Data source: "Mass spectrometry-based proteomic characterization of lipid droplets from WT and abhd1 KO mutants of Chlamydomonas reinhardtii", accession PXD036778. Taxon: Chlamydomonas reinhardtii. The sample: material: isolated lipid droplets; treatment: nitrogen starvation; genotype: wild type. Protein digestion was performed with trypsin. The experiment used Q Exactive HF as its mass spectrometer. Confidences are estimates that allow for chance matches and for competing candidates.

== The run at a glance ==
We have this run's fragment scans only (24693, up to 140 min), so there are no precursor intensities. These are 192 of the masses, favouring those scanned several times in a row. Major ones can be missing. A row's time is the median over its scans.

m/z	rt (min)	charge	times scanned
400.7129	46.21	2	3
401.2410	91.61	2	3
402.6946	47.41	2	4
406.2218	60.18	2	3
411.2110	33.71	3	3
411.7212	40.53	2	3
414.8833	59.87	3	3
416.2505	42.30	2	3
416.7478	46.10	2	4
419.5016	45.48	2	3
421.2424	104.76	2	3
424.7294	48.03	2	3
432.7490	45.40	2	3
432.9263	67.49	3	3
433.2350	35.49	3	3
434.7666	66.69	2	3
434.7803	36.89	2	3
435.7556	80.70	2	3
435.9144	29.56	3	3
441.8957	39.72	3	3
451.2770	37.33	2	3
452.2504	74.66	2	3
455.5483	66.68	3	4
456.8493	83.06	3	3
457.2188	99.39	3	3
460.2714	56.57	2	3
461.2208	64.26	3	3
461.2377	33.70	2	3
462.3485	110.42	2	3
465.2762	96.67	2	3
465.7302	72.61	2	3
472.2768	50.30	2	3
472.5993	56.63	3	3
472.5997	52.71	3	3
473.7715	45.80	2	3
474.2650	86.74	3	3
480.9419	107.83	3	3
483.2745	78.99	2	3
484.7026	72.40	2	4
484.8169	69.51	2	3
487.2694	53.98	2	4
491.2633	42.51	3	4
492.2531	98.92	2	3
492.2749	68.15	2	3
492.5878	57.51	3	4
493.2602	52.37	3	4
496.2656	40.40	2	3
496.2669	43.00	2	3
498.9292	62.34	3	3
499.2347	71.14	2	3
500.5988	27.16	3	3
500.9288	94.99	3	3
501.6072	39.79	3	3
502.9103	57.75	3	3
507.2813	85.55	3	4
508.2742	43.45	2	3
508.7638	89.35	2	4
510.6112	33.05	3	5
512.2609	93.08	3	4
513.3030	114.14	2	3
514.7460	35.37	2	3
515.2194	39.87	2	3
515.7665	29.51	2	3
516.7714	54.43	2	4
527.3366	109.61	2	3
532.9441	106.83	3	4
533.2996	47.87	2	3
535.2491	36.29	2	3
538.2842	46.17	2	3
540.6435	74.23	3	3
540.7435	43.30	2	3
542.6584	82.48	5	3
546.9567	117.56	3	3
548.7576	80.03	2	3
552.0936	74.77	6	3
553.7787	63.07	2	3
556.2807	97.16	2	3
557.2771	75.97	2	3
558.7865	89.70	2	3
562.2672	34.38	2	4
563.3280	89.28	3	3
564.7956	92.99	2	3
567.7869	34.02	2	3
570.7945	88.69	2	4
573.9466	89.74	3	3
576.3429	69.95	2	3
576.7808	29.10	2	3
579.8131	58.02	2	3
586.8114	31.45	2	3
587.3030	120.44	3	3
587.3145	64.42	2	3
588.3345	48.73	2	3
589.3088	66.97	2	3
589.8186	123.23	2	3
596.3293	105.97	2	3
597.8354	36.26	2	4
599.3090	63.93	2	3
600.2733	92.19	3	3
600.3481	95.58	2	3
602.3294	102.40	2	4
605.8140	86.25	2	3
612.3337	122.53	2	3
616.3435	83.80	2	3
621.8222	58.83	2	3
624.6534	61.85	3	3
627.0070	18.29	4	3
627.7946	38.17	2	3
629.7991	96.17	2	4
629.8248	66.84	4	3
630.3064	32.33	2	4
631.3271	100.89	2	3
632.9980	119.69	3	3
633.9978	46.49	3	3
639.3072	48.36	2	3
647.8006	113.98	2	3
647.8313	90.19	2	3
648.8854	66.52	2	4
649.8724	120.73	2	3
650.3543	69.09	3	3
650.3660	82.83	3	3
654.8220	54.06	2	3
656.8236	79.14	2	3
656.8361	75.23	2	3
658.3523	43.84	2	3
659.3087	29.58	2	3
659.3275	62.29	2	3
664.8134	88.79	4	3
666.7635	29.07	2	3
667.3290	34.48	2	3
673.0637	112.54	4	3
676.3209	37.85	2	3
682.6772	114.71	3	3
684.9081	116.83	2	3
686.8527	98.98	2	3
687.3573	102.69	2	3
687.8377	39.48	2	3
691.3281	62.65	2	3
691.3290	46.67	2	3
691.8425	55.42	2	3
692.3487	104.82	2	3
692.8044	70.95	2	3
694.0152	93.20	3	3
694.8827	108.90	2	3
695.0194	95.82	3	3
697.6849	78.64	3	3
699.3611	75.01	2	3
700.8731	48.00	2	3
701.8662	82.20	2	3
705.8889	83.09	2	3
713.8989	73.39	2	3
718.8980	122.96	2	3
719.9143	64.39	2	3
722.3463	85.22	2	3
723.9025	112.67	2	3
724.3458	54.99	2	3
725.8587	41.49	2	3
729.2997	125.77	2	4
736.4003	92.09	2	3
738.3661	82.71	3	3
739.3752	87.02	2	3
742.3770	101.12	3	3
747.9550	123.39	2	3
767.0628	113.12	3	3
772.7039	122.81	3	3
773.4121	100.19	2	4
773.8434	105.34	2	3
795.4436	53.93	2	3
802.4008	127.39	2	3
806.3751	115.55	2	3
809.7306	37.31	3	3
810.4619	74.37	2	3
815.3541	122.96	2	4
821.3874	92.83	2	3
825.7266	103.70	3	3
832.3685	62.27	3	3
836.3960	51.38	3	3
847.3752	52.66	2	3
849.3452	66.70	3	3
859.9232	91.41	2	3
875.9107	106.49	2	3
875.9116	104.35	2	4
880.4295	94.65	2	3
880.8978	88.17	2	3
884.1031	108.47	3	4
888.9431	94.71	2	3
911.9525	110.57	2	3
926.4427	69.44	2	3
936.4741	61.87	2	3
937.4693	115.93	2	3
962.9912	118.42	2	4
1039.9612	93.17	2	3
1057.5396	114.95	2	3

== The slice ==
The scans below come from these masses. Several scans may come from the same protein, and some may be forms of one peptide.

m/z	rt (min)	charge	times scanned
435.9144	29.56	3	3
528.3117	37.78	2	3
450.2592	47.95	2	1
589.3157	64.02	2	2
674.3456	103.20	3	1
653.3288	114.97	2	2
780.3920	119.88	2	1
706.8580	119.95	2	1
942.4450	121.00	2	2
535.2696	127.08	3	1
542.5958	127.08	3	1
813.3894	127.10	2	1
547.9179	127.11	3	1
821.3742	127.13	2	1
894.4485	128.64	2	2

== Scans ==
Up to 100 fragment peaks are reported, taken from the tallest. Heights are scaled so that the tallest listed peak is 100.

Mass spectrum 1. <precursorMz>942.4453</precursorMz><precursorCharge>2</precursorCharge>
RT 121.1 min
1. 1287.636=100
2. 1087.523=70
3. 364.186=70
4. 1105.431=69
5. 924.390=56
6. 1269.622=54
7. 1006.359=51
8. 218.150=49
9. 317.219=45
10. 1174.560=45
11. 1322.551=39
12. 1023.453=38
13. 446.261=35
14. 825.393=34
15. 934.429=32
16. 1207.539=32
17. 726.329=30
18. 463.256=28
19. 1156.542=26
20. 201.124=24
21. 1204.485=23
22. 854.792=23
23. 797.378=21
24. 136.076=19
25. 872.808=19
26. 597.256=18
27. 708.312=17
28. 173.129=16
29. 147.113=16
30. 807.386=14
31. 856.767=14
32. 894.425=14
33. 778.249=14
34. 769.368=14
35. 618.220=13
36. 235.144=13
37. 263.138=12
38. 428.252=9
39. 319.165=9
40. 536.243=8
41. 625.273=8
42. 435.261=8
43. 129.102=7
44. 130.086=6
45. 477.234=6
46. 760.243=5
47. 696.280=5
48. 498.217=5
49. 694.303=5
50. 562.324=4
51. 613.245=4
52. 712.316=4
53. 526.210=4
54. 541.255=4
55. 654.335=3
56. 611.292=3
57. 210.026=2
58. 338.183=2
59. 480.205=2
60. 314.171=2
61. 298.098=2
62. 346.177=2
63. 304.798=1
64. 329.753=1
Matched peaks:
y1-H2O: 129.10
y1-NH3: 130.09
imm Y: 136.08
y1: 147.11
a2: 173.13
b2: 201.12
y2: 218.15
internal-YV-CO: 235.14
internal-YV: 263.14
internal-C(cam)H: 298.10
internal-VVD: 314.17
y3: 317.22
internal-HSL: 338.18
b3-H2O: 346.18
b3: 364.19
y4-H2O: 428.25
a4: 435.26
y4: 446.26
b4: 463.26
internal-YVVD: 477.23
internal-LC(cam)HS: 498.22
internal-DLC(cam)H: 526.21
b5: 562.32
y5: 597.26
y7: 797.38
y8: 934.43
b9: 1087.52
b10-H2O: 1156.54
b10: 1174.56
y10: 1207.54
b11-H2O: 1269.62
b11: 1287.64
Interpretation: SIYVVDLC(cam)HSLC(triox)EVAK (90%)

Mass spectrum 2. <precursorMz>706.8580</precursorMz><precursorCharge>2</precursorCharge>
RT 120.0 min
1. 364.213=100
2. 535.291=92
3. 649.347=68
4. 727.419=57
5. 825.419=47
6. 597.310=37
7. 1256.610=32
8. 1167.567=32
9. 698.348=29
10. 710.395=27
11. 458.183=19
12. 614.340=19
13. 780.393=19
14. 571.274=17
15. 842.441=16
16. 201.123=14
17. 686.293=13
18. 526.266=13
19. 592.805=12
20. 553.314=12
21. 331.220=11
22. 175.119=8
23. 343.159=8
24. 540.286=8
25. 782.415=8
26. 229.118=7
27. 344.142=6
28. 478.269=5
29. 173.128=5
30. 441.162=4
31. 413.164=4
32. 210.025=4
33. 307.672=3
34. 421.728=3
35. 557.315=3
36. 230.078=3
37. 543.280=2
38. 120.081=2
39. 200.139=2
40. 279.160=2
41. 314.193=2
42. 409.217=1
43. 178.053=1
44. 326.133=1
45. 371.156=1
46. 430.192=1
Matched peaks:
y1: 175.12
a2: 201.12
b2: 229.12
internal-DN: 230.08
y2-NH3: 314.19
b3-H2O: 326.13
y2: 331.22
internal-IDN: 343.16
b3: 344.14
y6²⁺: 364.21
y7²⁺: 421.73
a4: 430.19
b4-NH3: 441.16
b4: 458.18
y8²⁺: 478.27
y9²⁺: 535.29
y4-NH3: 540.29
a5: 543.28
y4: 557.32
b5: 571.27
y10²⁺: 592.81
y5-NH3: 597.31
y5: 614.34
y11²⁺: 649.35
b6: 686.29
precursor-NH3²⁺: 698.35
y6-NH3: 710.40
y6: 727.42
y7-NH3: 825.42
y7: 842.44
y10-NH3: 1167.57
Interpretation: DIDNIDIGPERR (99%)

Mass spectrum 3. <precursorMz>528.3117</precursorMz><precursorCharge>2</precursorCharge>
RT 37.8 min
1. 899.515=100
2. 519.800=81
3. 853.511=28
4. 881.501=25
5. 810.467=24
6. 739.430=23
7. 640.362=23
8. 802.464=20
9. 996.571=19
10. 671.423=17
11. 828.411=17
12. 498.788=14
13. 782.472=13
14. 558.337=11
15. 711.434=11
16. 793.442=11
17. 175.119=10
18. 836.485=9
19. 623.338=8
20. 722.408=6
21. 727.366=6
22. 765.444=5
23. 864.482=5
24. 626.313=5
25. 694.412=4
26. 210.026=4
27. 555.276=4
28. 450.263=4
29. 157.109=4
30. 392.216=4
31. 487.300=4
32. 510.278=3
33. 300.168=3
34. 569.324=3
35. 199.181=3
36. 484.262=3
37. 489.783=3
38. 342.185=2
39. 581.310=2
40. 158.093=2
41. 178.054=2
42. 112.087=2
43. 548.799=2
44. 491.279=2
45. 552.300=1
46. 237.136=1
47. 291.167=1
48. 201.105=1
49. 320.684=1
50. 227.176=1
Matched peaks:
imm R-NH3: 112.09
y1-H2O: 157.11
y1-NH3: 158.09
y1: 175.12
b2-NH3: 237.14
y3-NH3: 300.17
b6²⁺: 320.68
internal-PML: 342.19
y9²⁺: 450.26
internal-PMLAA: 484.26
y5: 487.30
precursor-NH3²⁺: 519.80
b5-NH3: 552.30
y6: 558.34
b5: 569.32
b6-NH3: 623.34
b6: 640.36
y7: 671.42
a7: 711.43
b7-NH3: 722.41
b7: 739.43
a8: 782.47
b8-NH3: 793.44
y8: 802.46
b8: 810.47
a9: 853.51
b9-NH3: 864.48
b9: 881.50
y9: 899.52
Interpretation: RPMLAAVAAR (99%)
Apparently also in the isolation window: ILTTAYTGSK (2+, m/z 527.79): b2 227.18, y3 291.17, y4 392.22, y5 555.28, y6 626.31, y7 727.37, y8 828.41

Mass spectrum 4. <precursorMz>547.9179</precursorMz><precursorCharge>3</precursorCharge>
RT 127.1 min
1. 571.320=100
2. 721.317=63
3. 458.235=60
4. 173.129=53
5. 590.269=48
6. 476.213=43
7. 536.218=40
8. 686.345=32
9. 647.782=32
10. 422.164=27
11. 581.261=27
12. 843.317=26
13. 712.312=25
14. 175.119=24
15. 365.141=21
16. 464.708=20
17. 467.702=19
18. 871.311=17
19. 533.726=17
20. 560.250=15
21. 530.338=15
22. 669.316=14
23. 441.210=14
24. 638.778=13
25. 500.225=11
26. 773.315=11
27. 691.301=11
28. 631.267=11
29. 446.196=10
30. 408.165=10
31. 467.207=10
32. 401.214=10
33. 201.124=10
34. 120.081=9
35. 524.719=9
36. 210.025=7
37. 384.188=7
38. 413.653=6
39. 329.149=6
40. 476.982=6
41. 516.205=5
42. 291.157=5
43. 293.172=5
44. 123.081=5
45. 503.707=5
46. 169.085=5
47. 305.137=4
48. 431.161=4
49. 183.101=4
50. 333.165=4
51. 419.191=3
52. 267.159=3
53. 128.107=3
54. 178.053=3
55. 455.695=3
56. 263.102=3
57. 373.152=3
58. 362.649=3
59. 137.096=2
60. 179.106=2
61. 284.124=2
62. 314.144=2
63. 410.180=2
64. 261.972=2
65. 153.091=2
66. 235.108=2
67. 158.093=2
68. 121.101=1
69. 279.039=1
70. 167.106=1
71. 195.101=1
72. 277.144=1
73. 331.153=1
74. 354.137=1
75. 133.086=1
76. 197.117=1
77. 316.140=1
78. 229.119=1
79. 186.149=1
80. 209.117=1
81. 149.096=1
Matched peaks:
imm F: 120.08
y1-NH3: 158.09
a2: 173.13
y1: 175.12
b2: 201.12
internal-DI: 229.12
internal-FD-CO: 235.11
internal-FD: 263.10
internal-GPE: 284.12
y3-NH3: 384.19
y3: 401.21
y4-NH3: 441.21
y4: 458.24
y9-H2O²⁺: 524.72
y9²⁺: 533.73
y5: 571.32
y10-H2O²⁺: 581.26
y10²⁺: 590.27
y11-H2O²⁺: 638.78
y11²⁺: 647.78
y6-NH3: 669.32
y6: 686.35
y12-H2O²⁺: 712.31
y12²⁺: 721.32
b7: 843.32
Interpretation: SIFDIDNIDIGPER with a calcium ion in place of two protons (+37.947 Da); the site is not settled (90%)

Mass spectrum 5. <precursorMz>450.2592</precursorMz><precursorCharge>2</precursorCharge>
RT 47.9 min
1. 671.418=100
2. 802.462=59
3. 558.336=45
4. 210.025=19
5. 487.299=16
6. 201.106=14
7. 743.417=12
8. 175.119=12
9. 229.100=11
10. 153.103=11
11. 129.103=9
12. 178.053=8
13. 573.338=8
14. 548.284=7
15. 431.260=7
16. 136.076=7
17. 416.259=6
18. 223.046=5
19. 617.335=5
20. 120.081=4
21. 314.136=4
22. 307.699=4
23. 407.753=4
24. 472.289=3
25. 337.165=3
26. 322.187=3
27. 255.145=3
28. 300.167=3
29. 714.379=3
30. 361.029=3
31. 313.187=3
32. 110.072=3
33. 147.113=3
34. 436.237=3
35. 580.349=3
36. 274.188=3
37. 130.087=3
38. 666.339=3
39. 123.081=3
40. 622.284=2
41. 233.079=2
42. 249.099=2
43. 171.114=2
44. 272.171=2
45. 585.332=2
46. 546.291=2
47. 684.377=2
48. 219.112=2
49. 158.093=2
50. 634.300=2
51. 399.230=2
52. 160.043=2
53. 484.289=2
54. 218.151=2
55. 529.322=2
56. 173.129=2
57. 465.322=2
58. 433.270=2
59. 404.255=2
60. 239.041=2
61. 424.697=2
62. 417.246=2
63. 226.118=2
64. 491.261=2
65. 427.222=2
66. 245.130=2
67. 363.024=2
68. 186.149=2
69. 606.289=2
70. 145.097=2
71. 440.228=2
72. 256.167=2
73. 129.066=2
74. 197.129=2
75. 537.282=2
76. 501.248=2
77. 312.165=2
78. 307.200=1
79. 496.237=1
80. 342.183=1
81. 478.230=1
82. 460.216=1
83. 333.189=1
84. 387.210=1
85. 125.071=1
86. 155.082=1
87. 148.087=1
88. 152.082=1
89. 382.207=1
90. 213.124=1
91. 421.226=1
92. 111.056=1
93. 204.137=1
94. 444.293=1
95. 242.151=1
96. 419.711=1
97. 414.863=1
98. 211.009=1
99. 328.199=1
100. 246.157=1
Compared with scan 3, the neutral mass is about 156.10 Da lighter. Recurring here: that scan's y1, y5, y6, y7 and y8.
Matched peaks:
y1-NH3: 158.09
internal-AV: 171.11
y1: 175.12
a2: 201.11
b2: 229.10
internal-AAV: 242.15
internal-ML: 245.13
y2: 246.16
internal-LAA: 256.17
y3-NH3: 300.17
internal-AAVA: 313.19
b3: 342.18
y4-NH3: 399.23
y4: 416.26
y5: 487.30
y6: 558.34
y7: 671.42
y8: 802.46
Interpretation: PMLAAVAAR (99%)

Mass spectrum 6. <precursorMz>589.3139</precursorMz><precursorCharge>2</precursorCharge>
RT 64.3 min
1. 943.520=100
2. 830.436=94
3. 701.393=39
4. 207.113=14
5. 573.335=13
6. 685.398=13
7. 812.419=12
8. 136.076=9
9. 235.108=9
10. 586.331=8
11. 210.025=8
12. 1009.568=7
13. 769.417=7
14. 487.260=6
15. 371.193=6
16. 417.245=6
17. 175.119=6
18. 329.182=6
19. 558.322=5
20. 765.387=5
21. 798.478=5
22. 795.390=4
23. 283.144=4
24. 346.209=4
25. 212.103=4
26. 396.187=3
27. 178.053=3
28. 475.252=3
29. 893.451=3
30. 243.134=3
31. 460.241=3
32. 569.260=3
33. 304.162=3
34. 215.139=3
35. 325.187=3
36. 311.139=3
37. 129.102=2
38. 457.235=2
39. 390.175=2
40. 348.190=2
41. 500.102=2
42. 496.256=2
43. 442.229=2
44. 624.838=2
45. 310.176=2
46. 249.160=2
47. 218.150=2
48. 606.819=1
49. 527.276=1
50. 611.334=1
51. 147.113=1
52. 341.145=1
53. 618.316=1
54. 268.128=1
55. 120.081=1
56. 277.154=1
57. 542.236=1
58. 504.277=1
Matched peaks:
imm Y: 136.08
y1: 175.12
a2: 207.11
internal-LE-CO: 215.14
b2: 235.11
internal-LE: 243.13
internal-YL-CO: 249.16
internal-YL: 277.15
y2: 304.16
b3: 348.19
internal-LEQ: 371.19
y3: 417.25
y4: 573.34
y5: 701.39
y6-H2O: 812.42
y6: 830.44
y7: 943.52
Interpretation: AYLEQK(fo)LER (90%)

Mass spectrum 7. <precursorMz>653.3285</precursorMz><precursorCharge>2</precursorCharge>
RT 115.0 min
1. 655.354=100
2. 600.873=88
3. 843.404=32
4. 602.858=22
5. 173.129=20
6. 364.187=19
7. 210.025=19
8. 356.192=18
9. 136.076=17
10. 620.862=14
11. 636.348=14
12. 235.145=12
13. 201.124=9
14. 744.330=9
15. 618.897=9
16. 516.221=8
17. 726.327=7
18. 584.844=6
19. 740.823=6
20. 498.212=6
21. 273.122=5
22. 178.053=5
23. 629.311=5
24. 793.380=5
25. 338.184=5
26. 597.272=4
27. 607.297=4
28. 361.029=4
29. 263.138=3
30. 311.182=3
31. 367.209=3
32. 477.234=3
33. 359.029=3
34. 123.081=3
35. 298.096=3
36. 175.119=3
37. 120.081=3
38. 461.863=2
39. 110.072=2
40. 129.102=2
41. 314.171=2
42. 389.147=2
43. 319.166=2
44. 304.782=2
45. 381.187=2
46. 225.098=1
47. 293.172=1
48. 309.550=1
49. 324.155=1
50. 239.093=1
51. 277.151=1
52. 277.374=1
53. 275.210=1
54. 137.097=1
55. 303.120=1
Against scan 1, this peptide measures about 578.23 Da lighter. Recurring here: that scan's b2 and b3. Moved by the same mass: scan 1's y8 to 356.19 (y3 here), y10 to 629.31 (y5 here).
Matched peaks:
imm H: 110.07
imm Y: 136.08
a2: 173.13
b2: 201.12
internal-VVD: 314.17
y3-H2O: 338.18
y3: 356.19
b3: 364.19
internal-DLC(cam): 389.15
internal-YVVD: 477.23
y4-H2O: 498.21
y4: 516.22
y5: 629.31
y6-H2O: 726.33
y6: 744.33
y7: 843.40
Interpretation: SIYVVDLC(cam)HSL (99%)

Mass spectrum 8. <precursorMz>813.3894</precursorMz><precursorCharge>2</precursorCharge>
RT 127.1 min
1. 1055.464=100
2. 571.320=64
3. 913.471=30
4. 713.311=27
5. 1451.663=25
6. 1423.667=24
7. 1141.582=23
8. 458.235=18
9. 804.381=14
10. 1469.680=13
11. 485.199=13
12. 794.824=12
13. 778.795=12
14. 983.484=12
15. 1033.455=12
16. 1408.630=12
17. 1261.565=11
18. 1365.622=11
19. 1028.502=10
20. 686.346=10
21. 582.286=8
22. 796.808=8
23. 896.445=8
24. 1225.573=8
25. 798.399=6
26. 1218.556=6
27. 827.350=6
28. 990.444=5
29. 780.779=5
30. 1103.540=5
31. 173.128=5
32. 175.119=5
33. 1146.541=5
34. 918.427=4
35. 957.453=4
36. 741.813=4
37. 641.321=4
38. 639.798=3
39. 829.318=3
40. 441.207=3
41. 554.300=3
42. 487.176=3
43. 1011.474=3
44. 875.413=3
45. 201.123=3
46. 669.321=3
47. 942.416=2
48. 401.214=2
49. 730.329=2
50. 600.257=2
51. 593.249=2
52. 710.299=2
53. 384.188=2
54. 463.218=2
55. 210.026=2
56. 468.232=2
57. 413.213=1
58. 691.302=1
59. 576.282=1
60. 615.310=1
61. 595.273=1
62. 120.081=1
Against scan 4, this peptide measures about 15.97 Da lighter. The peaks in common include scan 4's b2, y1, y3, y4, y5 and y6. Shifted by that mass, divided by the ion's charge: scan 4's b7 to 827.35, y11²⁺ to 639.80.
Matched peaks:
imm F: 120.08
a2: 173.13
y1: 175.12
b2: 201.12
y3-NH3: 384.19
y3: 401.21
y4-NH3: 441.21
y4: 458.24
b4: 485.20
y5: 571.32
y11²⁺: 639.80
y6-NH3: 669.32
y6: 686.35
b6: 713.31
precursor-H2O²⁺: 804.38
b7: 827.35
y8-NH3: 896.45
y8: 913.47
y9-NH3: 1011.47
y9: 1028.50
b9: 1055.46
y10: 1141.58
b11: 1225.57
y11-NH3: 1261.57
y12-NH3: 1408.63
a13: 1423.67
b13: 1451.66
Interpretation: SIFDIDNIDIGPER, carrying a sodium ion in place of a proton (+21.982 Da) at an undetermined site (90%)

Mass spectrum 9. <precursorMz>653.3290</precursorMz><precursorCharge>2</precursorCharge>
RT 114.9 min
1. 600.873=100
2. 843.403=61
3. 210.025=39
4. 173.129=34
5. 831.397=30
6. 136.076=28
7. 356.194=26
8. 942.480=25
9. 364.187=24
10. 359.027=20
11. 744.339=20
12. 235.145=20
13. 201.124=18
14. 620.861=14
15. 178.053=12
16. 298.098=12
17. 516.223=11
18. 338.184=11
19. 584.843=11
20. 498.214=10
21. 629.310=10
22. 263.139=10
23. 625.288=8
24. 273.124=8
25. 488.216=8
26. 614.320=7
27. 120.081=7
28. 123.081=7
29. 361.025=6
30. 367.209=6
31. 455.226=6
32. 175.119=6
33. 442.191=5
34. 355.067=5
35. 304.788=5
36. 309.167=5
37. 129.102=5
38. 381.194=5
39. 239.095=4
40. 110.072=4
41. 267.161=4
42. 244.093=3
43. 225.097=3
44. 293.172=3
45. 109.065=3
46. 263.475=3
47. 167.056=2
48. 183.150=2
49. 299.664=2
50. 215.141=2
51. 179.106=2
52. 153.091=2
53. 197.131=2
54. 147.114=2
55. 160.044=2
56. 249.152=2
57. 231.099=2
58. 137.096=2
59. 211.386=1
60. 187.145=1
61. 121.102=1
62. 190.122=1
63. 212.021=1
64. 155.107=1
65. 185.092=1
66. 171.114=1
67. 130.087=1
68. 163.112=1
Same precursor as scan 7 and at about the same time. Shared peaks include that scan's b2, b3, y3, y4, y5, y6 and y7.
Matched peaks:
imm H: 110.07
imm Y: 136.08
a2: 173.13
b2: 201.12
y3-H2O: 338.18
y3: 356.19
b3: 364.19
internal-VDLC(cam): 488.22
y4-H2O: 498.21
y4: 516.22
y5: 629.31
y6: 744.34
y7: 843.40
y8: 942.48
Interpretation: SIYVVDLC(cam)HSL (99%)

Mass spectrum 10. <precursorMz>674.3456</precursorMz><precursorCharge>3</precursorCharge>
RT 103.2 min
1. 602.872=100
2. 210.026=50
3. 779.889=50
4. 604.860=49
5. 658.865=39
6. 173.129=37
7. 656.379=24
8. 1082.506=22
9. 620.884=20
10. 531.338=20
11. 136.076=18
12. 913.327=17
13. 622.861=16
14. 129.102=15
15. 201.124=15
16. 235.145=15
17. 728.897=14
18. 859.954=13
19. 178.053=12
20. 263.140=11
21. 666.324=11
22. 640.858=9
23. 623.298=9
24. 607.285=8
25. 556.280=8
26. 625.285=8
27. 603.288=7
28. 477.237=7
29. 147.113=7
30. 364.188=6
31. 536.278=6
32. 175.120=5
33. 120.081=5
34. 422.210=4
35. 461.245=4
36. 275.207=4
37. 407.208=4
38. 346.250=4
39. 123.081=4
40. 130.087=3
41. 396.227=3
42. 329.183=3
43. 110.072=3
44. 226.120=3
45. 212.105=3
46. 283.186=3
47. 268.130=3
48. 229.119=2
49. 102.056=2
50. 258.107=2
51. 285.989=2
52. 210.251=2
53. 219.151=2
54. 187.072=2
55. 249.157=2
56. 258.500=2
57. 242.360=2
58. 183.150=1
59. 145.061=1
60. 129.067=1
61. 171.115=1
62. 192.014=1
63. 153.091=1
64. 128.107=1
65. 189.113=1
Against scan 1, the neutral mass is about 137.14 Da heavier. The peaks in common include that scan's b2, b3 and y1.
Matched peaks:
imm E: 102.06
imm H: 110.07
y1-H2O: 129.10
y1-NH3: 130.09
imm Y: 136.08
y1: 147.11
a2: 173.13
b2: 201.12
y2: 275.21
y3: 346.25
b3: 364.19
internal-YVVD: 477.24
y9²⁺: 536.28
y10-H2O²⁺: 607.29
y13²⁺: 779.89
Interpretation: SIYVVDLC(cam)HSLC(cam)EVAKK (90%)

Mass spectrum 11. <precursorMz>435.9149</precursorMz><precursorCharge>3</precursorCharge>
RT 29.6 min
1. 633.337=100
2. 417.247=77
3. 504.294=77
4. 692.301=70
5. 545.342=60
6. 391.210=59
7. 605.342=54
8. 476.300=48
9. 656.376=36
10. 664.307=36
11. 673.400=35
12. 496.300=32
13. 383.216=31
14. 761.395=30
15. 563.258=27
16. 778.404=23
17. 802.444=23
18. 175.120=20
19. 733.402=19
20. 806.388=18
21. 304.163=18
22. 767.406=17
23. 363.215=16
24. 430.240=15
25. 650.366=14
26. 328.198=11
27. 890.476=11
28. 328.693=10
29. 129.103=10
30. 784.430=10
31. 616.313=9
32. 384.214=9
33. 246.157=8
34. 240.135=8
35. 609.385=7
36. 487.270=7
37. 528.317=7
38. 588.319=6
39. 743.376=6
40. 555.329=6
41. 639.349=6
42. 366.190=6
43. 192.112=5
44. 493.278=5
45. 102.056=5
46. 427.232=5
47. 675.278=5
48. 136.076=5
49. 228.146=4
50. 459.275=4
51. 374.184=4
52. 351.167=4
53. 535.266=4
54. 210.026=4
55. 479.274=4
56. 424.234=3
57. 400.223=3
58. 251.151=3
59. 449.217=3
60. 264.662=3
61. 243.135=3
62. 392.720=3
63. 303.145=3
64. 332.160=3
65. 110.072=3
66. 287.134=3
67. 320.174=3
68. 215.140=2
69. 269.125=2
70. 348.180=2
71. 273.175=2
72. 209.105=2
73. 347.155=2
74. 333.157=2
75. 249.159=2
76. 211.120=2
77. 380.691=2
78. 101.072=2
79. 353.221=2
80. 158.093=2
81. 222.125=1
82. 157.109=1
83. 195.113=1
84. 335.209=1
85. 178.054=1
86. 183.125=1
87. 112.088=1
Compared with scan 6, the neutral mass is about 128.11 Da heavier. Shared peaks include scan 6's y1, y2 and y3.
Matched peaks:
imm Q: 101.07
imm E: 102.06
imm R-NH3: 112.09
imm Y: 136.08
y1-H2O: 157.11
y1-NH3: 158.09
y1: 175.12
b2-NH3: 211.12
internal-LE-CO: 215.14
b2: 228.15
internal-LE: 243.14
y4-NH3²⁺: 264.66
y4²⁺: 273.18
y2-NH3: 287.13
y2: 304.16
y5-H2O²⁺: 328.20
y5-NH3²⁺: 328.69
a3: 363.22
b3-NH3: 374.18
b3: 391.21
y6-H2O²⁺: 392.72
y3-NH3: 400.22
y3: 417.25
precursor-NH3³⁺: 430.24
a4: 476.30
b4-NH3: 487.27
b8-NH3²⁺: 493.28
b4: 504.29
y4-NH3: 528.32
y4: 545.34
a5: 605.34
b5-NH3: 616.31
b5: 633.34
y5-NH3: 656.38
y5: 673.40
a6: 733.40
b6: 761.40
y6-H2O: 784.43
y6: 802.44
Interpretation: RAYLEQKLER (99%)

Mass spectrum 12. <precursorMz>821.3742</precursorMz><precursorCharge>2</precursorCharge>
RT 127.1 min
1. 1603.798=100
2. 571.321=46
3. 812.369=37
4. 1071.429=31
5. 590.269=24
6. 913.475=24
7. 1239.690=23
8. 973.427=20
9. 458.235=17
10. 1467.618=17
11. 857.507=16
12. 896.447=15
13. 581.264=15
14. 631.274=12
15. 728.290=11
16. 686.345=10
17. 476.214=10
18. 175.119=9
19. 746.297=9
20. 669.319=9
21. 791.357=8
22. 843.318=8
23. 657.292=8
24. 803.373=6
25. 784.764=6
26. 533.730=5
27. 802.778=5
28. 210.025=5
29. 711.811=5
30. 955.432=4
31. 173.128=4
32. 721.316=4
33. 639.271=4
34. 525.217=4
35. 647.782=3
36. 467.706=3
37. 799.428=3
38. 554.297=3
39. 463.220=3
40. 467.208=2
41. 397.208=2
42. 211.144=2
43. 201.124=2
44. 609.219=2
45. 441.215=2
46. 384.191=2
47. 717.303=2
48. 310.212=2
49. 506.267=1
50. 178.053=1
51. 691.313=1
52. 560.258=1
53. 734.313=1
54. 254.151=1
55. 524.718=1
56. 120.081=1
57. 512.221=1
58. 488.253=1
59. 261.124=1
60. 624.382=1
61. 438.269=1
The same neutral mass as scan 4, in a different charge state and at about the same time. Recurring here: that scan's y1, y4, y5, y6, y9²⁺, y10²⁺, y11²⁺ and y12²⁺.
Matched peaks:
imm F: 120.08
a2: 173.13
y1: 175.12
b2: 201.12
y3-NH3: 384.19
internal-IGPE: 397.21
y4-NH3: 441.22
y4: 458.24
b4: 463.22
y9-H2O²⁺: 524.72
y9-NH3²⁺: 525.22
y9²⁺: 533.73
y5-NH3: 554.30
y5: 571.32
y10-H2O²⁺: 581.26
y10²⁺: 590.27
y11-NH3²⁺: 639.27
y11²⁺: 647.78
y6-NH3: 669.32
y6: 686.35
y12²⁺: 721.32
y7: 799.43
precursor-H2O²⁺: 812.37
b7: 843.32
y8-NH3: 896.45
y8: 913.48
b9: 1071.43
b13: 1467.62
Interpretation: SIFDIDNIDIGPER plus a calcium ion in place of two protons (+37.947 Da), site not determined (90%)

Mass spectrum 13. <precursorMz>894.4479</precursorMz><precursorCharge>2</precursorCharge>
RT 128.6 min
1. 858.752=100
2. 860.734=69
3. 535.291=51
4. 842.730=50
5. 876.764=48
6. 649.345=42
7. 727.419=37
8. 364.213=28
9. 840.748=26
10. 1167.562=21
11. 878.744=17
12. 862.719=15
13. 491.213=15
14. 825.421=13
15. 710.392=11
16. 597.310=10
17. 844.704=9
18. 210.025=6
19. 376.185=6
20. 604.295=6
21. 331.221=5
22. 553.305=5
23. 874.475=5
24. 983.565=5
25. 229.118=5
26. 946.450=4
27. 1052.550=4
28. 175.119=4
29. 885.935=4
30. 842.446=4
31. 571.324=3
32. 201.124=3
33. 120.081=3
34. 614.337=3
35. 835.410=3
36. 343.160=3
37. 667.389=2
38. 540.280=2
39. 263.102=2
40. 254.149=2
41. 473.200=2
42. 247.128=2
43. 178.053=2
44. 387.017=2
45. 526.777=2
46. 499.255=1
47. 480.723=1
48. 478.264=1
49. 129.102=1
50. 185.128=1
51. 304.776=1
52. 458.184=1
Relative to scan 2, this peptide measures about 375.18 Da heavier. The peaks in common include scan 2's y1, y2, y5, y6, y7, y8²⁺, y9²⁺ and y11²⁺. Moved by the same mass: that scan's b2 to 604.30 (b5 here), b5 to 946.45 (b8 here).
Matched peaks:
imm F: 120.08
y1: 175.12
a2: 201.12
b2: 229.12
y2: 331.22
internal-IDN: 343.16
b3: 376.19
internal-DIDN: 458.18
b4-H2O: 473.20
y8²⁺: 478.26
b4: 491.21
y9-NH3²⁺: 526.78
y9²⁺: 535.29
y5-NH3: 597.31
b5: 604.30
y5: 614.34
y11²⁺: 649.35
y6-NH3: 710.39
y6: 727.42
y7-NH3: 825.42
y7: 842.45
precursor-NH3²⁺: 885.94
b8: 946.45
y9-NH3: 1052.55
y10-NH3: 1167.56
Interpretation: (fo)-SIFDIDNIDIGPERR (65%) / S(fo)IFDIDNIDIGPERR (25%)
Positional isomers that this scan does not fully resolve.

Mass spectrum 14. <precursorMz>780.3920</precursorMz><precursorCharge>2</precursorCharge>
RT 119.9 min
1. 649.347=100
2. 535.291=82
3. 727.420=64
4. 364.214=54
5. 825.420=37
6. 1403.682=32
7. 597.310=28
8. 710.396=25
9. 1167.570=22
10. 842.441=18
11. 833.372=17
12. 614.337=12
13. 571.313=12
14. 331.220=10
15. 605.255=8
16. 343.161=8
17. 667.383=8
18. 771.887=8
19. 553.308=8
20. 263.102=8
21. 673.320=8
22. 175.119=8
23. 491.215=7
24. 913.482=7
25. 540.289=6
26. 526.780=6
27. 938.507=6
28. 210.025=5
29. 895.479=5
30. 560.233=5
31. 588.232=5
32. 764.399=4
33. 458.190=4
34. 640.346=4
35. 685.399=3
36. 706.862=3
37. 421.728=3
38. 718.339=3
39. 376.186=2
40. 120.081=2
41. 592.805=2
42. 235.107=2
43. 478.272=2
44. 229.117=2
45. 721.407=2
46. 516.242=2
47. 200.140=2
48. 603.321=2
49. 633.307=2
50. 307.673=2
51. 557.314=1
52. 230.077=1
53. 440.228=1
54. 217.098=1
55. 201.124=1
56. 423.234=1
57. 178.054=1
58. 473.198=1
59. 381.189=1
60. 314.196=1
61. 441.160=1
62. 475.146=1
Compared with scan 2, this peptide measures about 147.07 Da heavier. The peaks in common include that scan's y6, y6²⁺, y7, y7²⁺, y8²⁺, y9²⁺, y10²⁺ and y11²⁺. Moved by the same mass: scan 2's b2 to 376.19 (b3 here), b3 to 491.22 (b4 here), b4 to 605.26 (b5 here), b5 to 718.34 (b6 here), b6 to 833.37 (b7 here).
Matched peaks:
imm F: 120.08
y1: 175.12
internal-DI-CO: 201.12
internal-DI: 229.12
internal-DN: 230.08
a2: 235.11
b2: 263.10
y2-NH3: 314.20
y2: 331.22
internal-IDN: 343.16
y6²⁺: 364.21
b3: 376.19
y7²⁺: 421.73
internal-GPER: 440.23
internal-DIDN: 458.19
b4-H2O: 473.20
y8²⁺: 478.27
b4: 491.22
y9-NH3²⁺: 526.78
y9²⁺: 535.29
y4-NH3: 540.29
y4: 557.31
b5-NH3: 588.23
y10²⁺: 592.81
y5-NH3: 597.31
b5: 605.26
y5: 614.34
y11-H2O²⁺: 640.35
y11²⁺: 649.35
y12²⁺: 706.86
y6-NH3: 710.40
b6: 718.34
y6: 727.42
precursor-NH3²⁺: 771.89
y7-NH3: 825.42
b7: 833.37
y7: 842.44
y8-NH3: 938.51
y10-NH3: 1167.57
Interpretation: FDIDNIDIGPERR (99%)

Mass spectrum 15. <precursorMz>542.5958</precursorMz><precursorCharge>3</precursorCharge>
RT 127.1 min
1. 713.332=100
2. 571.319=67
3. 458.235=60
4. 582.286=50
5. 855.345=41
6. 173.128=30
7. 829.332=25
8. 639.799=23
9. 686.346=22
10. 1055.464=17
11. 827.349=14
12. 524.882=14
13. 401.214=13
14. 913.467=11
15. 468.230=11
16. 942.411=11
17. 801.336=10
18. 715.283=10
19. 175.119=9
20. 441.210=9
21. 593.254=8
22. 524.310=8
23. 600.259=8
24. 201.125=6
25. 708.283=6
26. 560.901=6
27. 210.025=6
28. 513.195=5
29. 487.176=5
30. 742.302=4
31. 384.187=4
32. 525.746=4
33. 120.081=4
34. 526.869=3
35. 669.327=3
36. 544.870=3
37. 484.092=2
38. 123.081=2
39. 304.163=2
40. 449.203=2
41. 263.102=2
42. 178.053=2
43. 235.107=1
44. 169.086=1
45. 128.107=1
The same neutral mass as scan 8, in a different charge state and at about the same time. A modification may sit on another residue here, which would move the fragments between the two sites. Recurring here: scan 8's b9, y1, y3, y4, y5, y6, y8 and y11²⁺.
Matched peaks:
imm F: 120.08
a2: 173.13
y1: 175.12
b2: 201.13
internal-FD-CO: 235.11
internal-FD: 263.10
y2: 304.16
y3-NH3: 384.19
y3: 401.21
y4-NH3: 441.21
y4: 458.24
internal-FDID(na): 513.20
y9²⁺: 525.75
y5: 571.32
y10²⁺: 582.29
y11²⁺: 639.80
y6: 686.35
y12²⁺: 713.33
b7: 827.35
y8: 913.47
b9: 1055.46
Interpretation: SIFDIDNIDIGPER with a sodium ion in place of a proton (+21.982 Da) (unlocalised) (90%)

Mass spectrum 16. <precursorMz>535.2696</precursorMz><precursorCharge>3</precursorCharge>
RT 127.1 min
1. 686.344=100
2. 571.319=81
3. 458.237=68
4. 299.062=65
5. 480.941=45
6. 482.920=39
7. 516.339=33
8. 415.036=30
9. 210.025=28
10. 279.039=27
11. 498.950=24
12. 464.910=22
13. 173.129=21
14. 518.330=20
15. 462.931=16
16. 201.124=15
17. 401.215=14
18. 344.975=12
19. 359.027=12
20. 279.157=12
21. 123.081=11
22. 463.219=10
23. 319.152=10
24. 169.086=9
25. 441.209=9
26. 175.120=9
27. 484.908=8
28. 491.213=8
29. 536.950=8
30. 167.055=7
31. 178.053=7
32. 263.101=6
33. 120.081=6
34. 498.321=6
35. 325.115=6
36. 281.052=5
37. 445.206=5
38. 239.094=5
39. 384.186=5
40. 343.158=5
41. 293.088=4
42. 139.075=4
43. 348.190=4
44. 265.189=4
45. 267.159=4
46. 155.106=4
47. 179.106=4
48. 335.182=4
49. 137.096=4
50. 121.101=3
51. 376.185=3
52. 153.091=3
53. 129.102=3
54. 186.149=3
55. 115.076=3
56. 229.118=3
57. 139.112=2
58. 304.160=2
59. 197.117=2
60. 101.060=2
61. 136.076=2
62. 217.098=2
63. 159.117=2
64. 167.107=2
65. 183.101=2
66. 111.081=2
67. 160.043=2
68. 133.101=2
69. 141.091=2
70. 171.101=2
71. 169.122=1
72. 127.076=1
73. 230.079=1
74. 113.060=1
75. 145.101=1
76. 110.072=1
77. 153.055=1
Compared with scan 8, this peptide measures about 21.98 Da lighter. Recurring here: scan 8's b2, y1, y3, y4, y5 and y6. Moved by the same mass: that scan's b4 to 463.22.
Matched peaks:
imm F: 120.08
a2: 173.13
y1: 175.12
b2: 201.12
y2: 304.16
b3: 348.19
internal-IFD: 376.19
y3-NH3: 384.19
y3: 401.22
y4-NH3: 441.21
b4-H2O: 445.21
y4: 458.24
b4: 463.22
internal-FDID: 491.21
y5: 571.32
y6: 686.34
Interpretation: SIFDIDNIDIGPER (99%)

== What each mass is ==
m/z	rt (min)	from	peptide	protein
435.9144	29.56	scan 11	RAYLEQKLER	BTA1
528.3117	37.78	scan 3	RPMLAAVAAR	BTA1
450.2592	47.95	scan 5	PMLAAVAAR	BTA1
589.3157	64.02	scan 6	AYLEQK(fo)LER	BTA1
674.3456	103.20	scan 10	SIYVVDLC(cam)HSLC(cam)EVAKK	BTA1
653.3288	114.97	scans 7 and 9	SIYVVDLC(cam)HSL	BTA1
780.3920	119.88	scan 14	FDIDNIDIGPERR	BTA1
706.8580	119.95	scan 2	DIDNIDIGPERR	BTA1
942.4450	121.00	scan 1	SIYVVDLC(cam)HSLC(triox)EVAK	BTA1
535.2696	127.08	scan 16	SIFDIDNIDIGPER	BTA1
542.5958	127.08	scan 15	SIFDIDNIDIGPER plus a sodium ion in place of a proton (+21.982 Da), site not determined	BTA1
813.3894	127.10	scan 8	SIFDIDNIDIGPER plus a sodium ion in place of a proton (+21.982 Da), site not determined	BTA1
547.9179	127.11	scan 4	SIFDIDNIDIGPER with a calcium ion in place of two protons (+37.947 Da) (unlocalised)	BTA1
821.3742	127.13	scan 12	SIFDIDNIDIGPER and a calcium ion in place of two protons (+37.947 Da), position not fixed by the fragments	BTA1
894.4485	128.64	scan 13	(fo)-SIFDIDNIDIGPERR (site uncertain)	BTA1

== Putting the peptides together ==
- Scans 1, 2, 3, 4, 5, 6, 7, 8, 9, 10, 11, 12, 13, 14, 15 and 16: 11 peptides of Betaine lipid synthase (BTA1, Q6DN05). These scans cover residues 74-83, 117-133 and 220-243 of its 666 residues.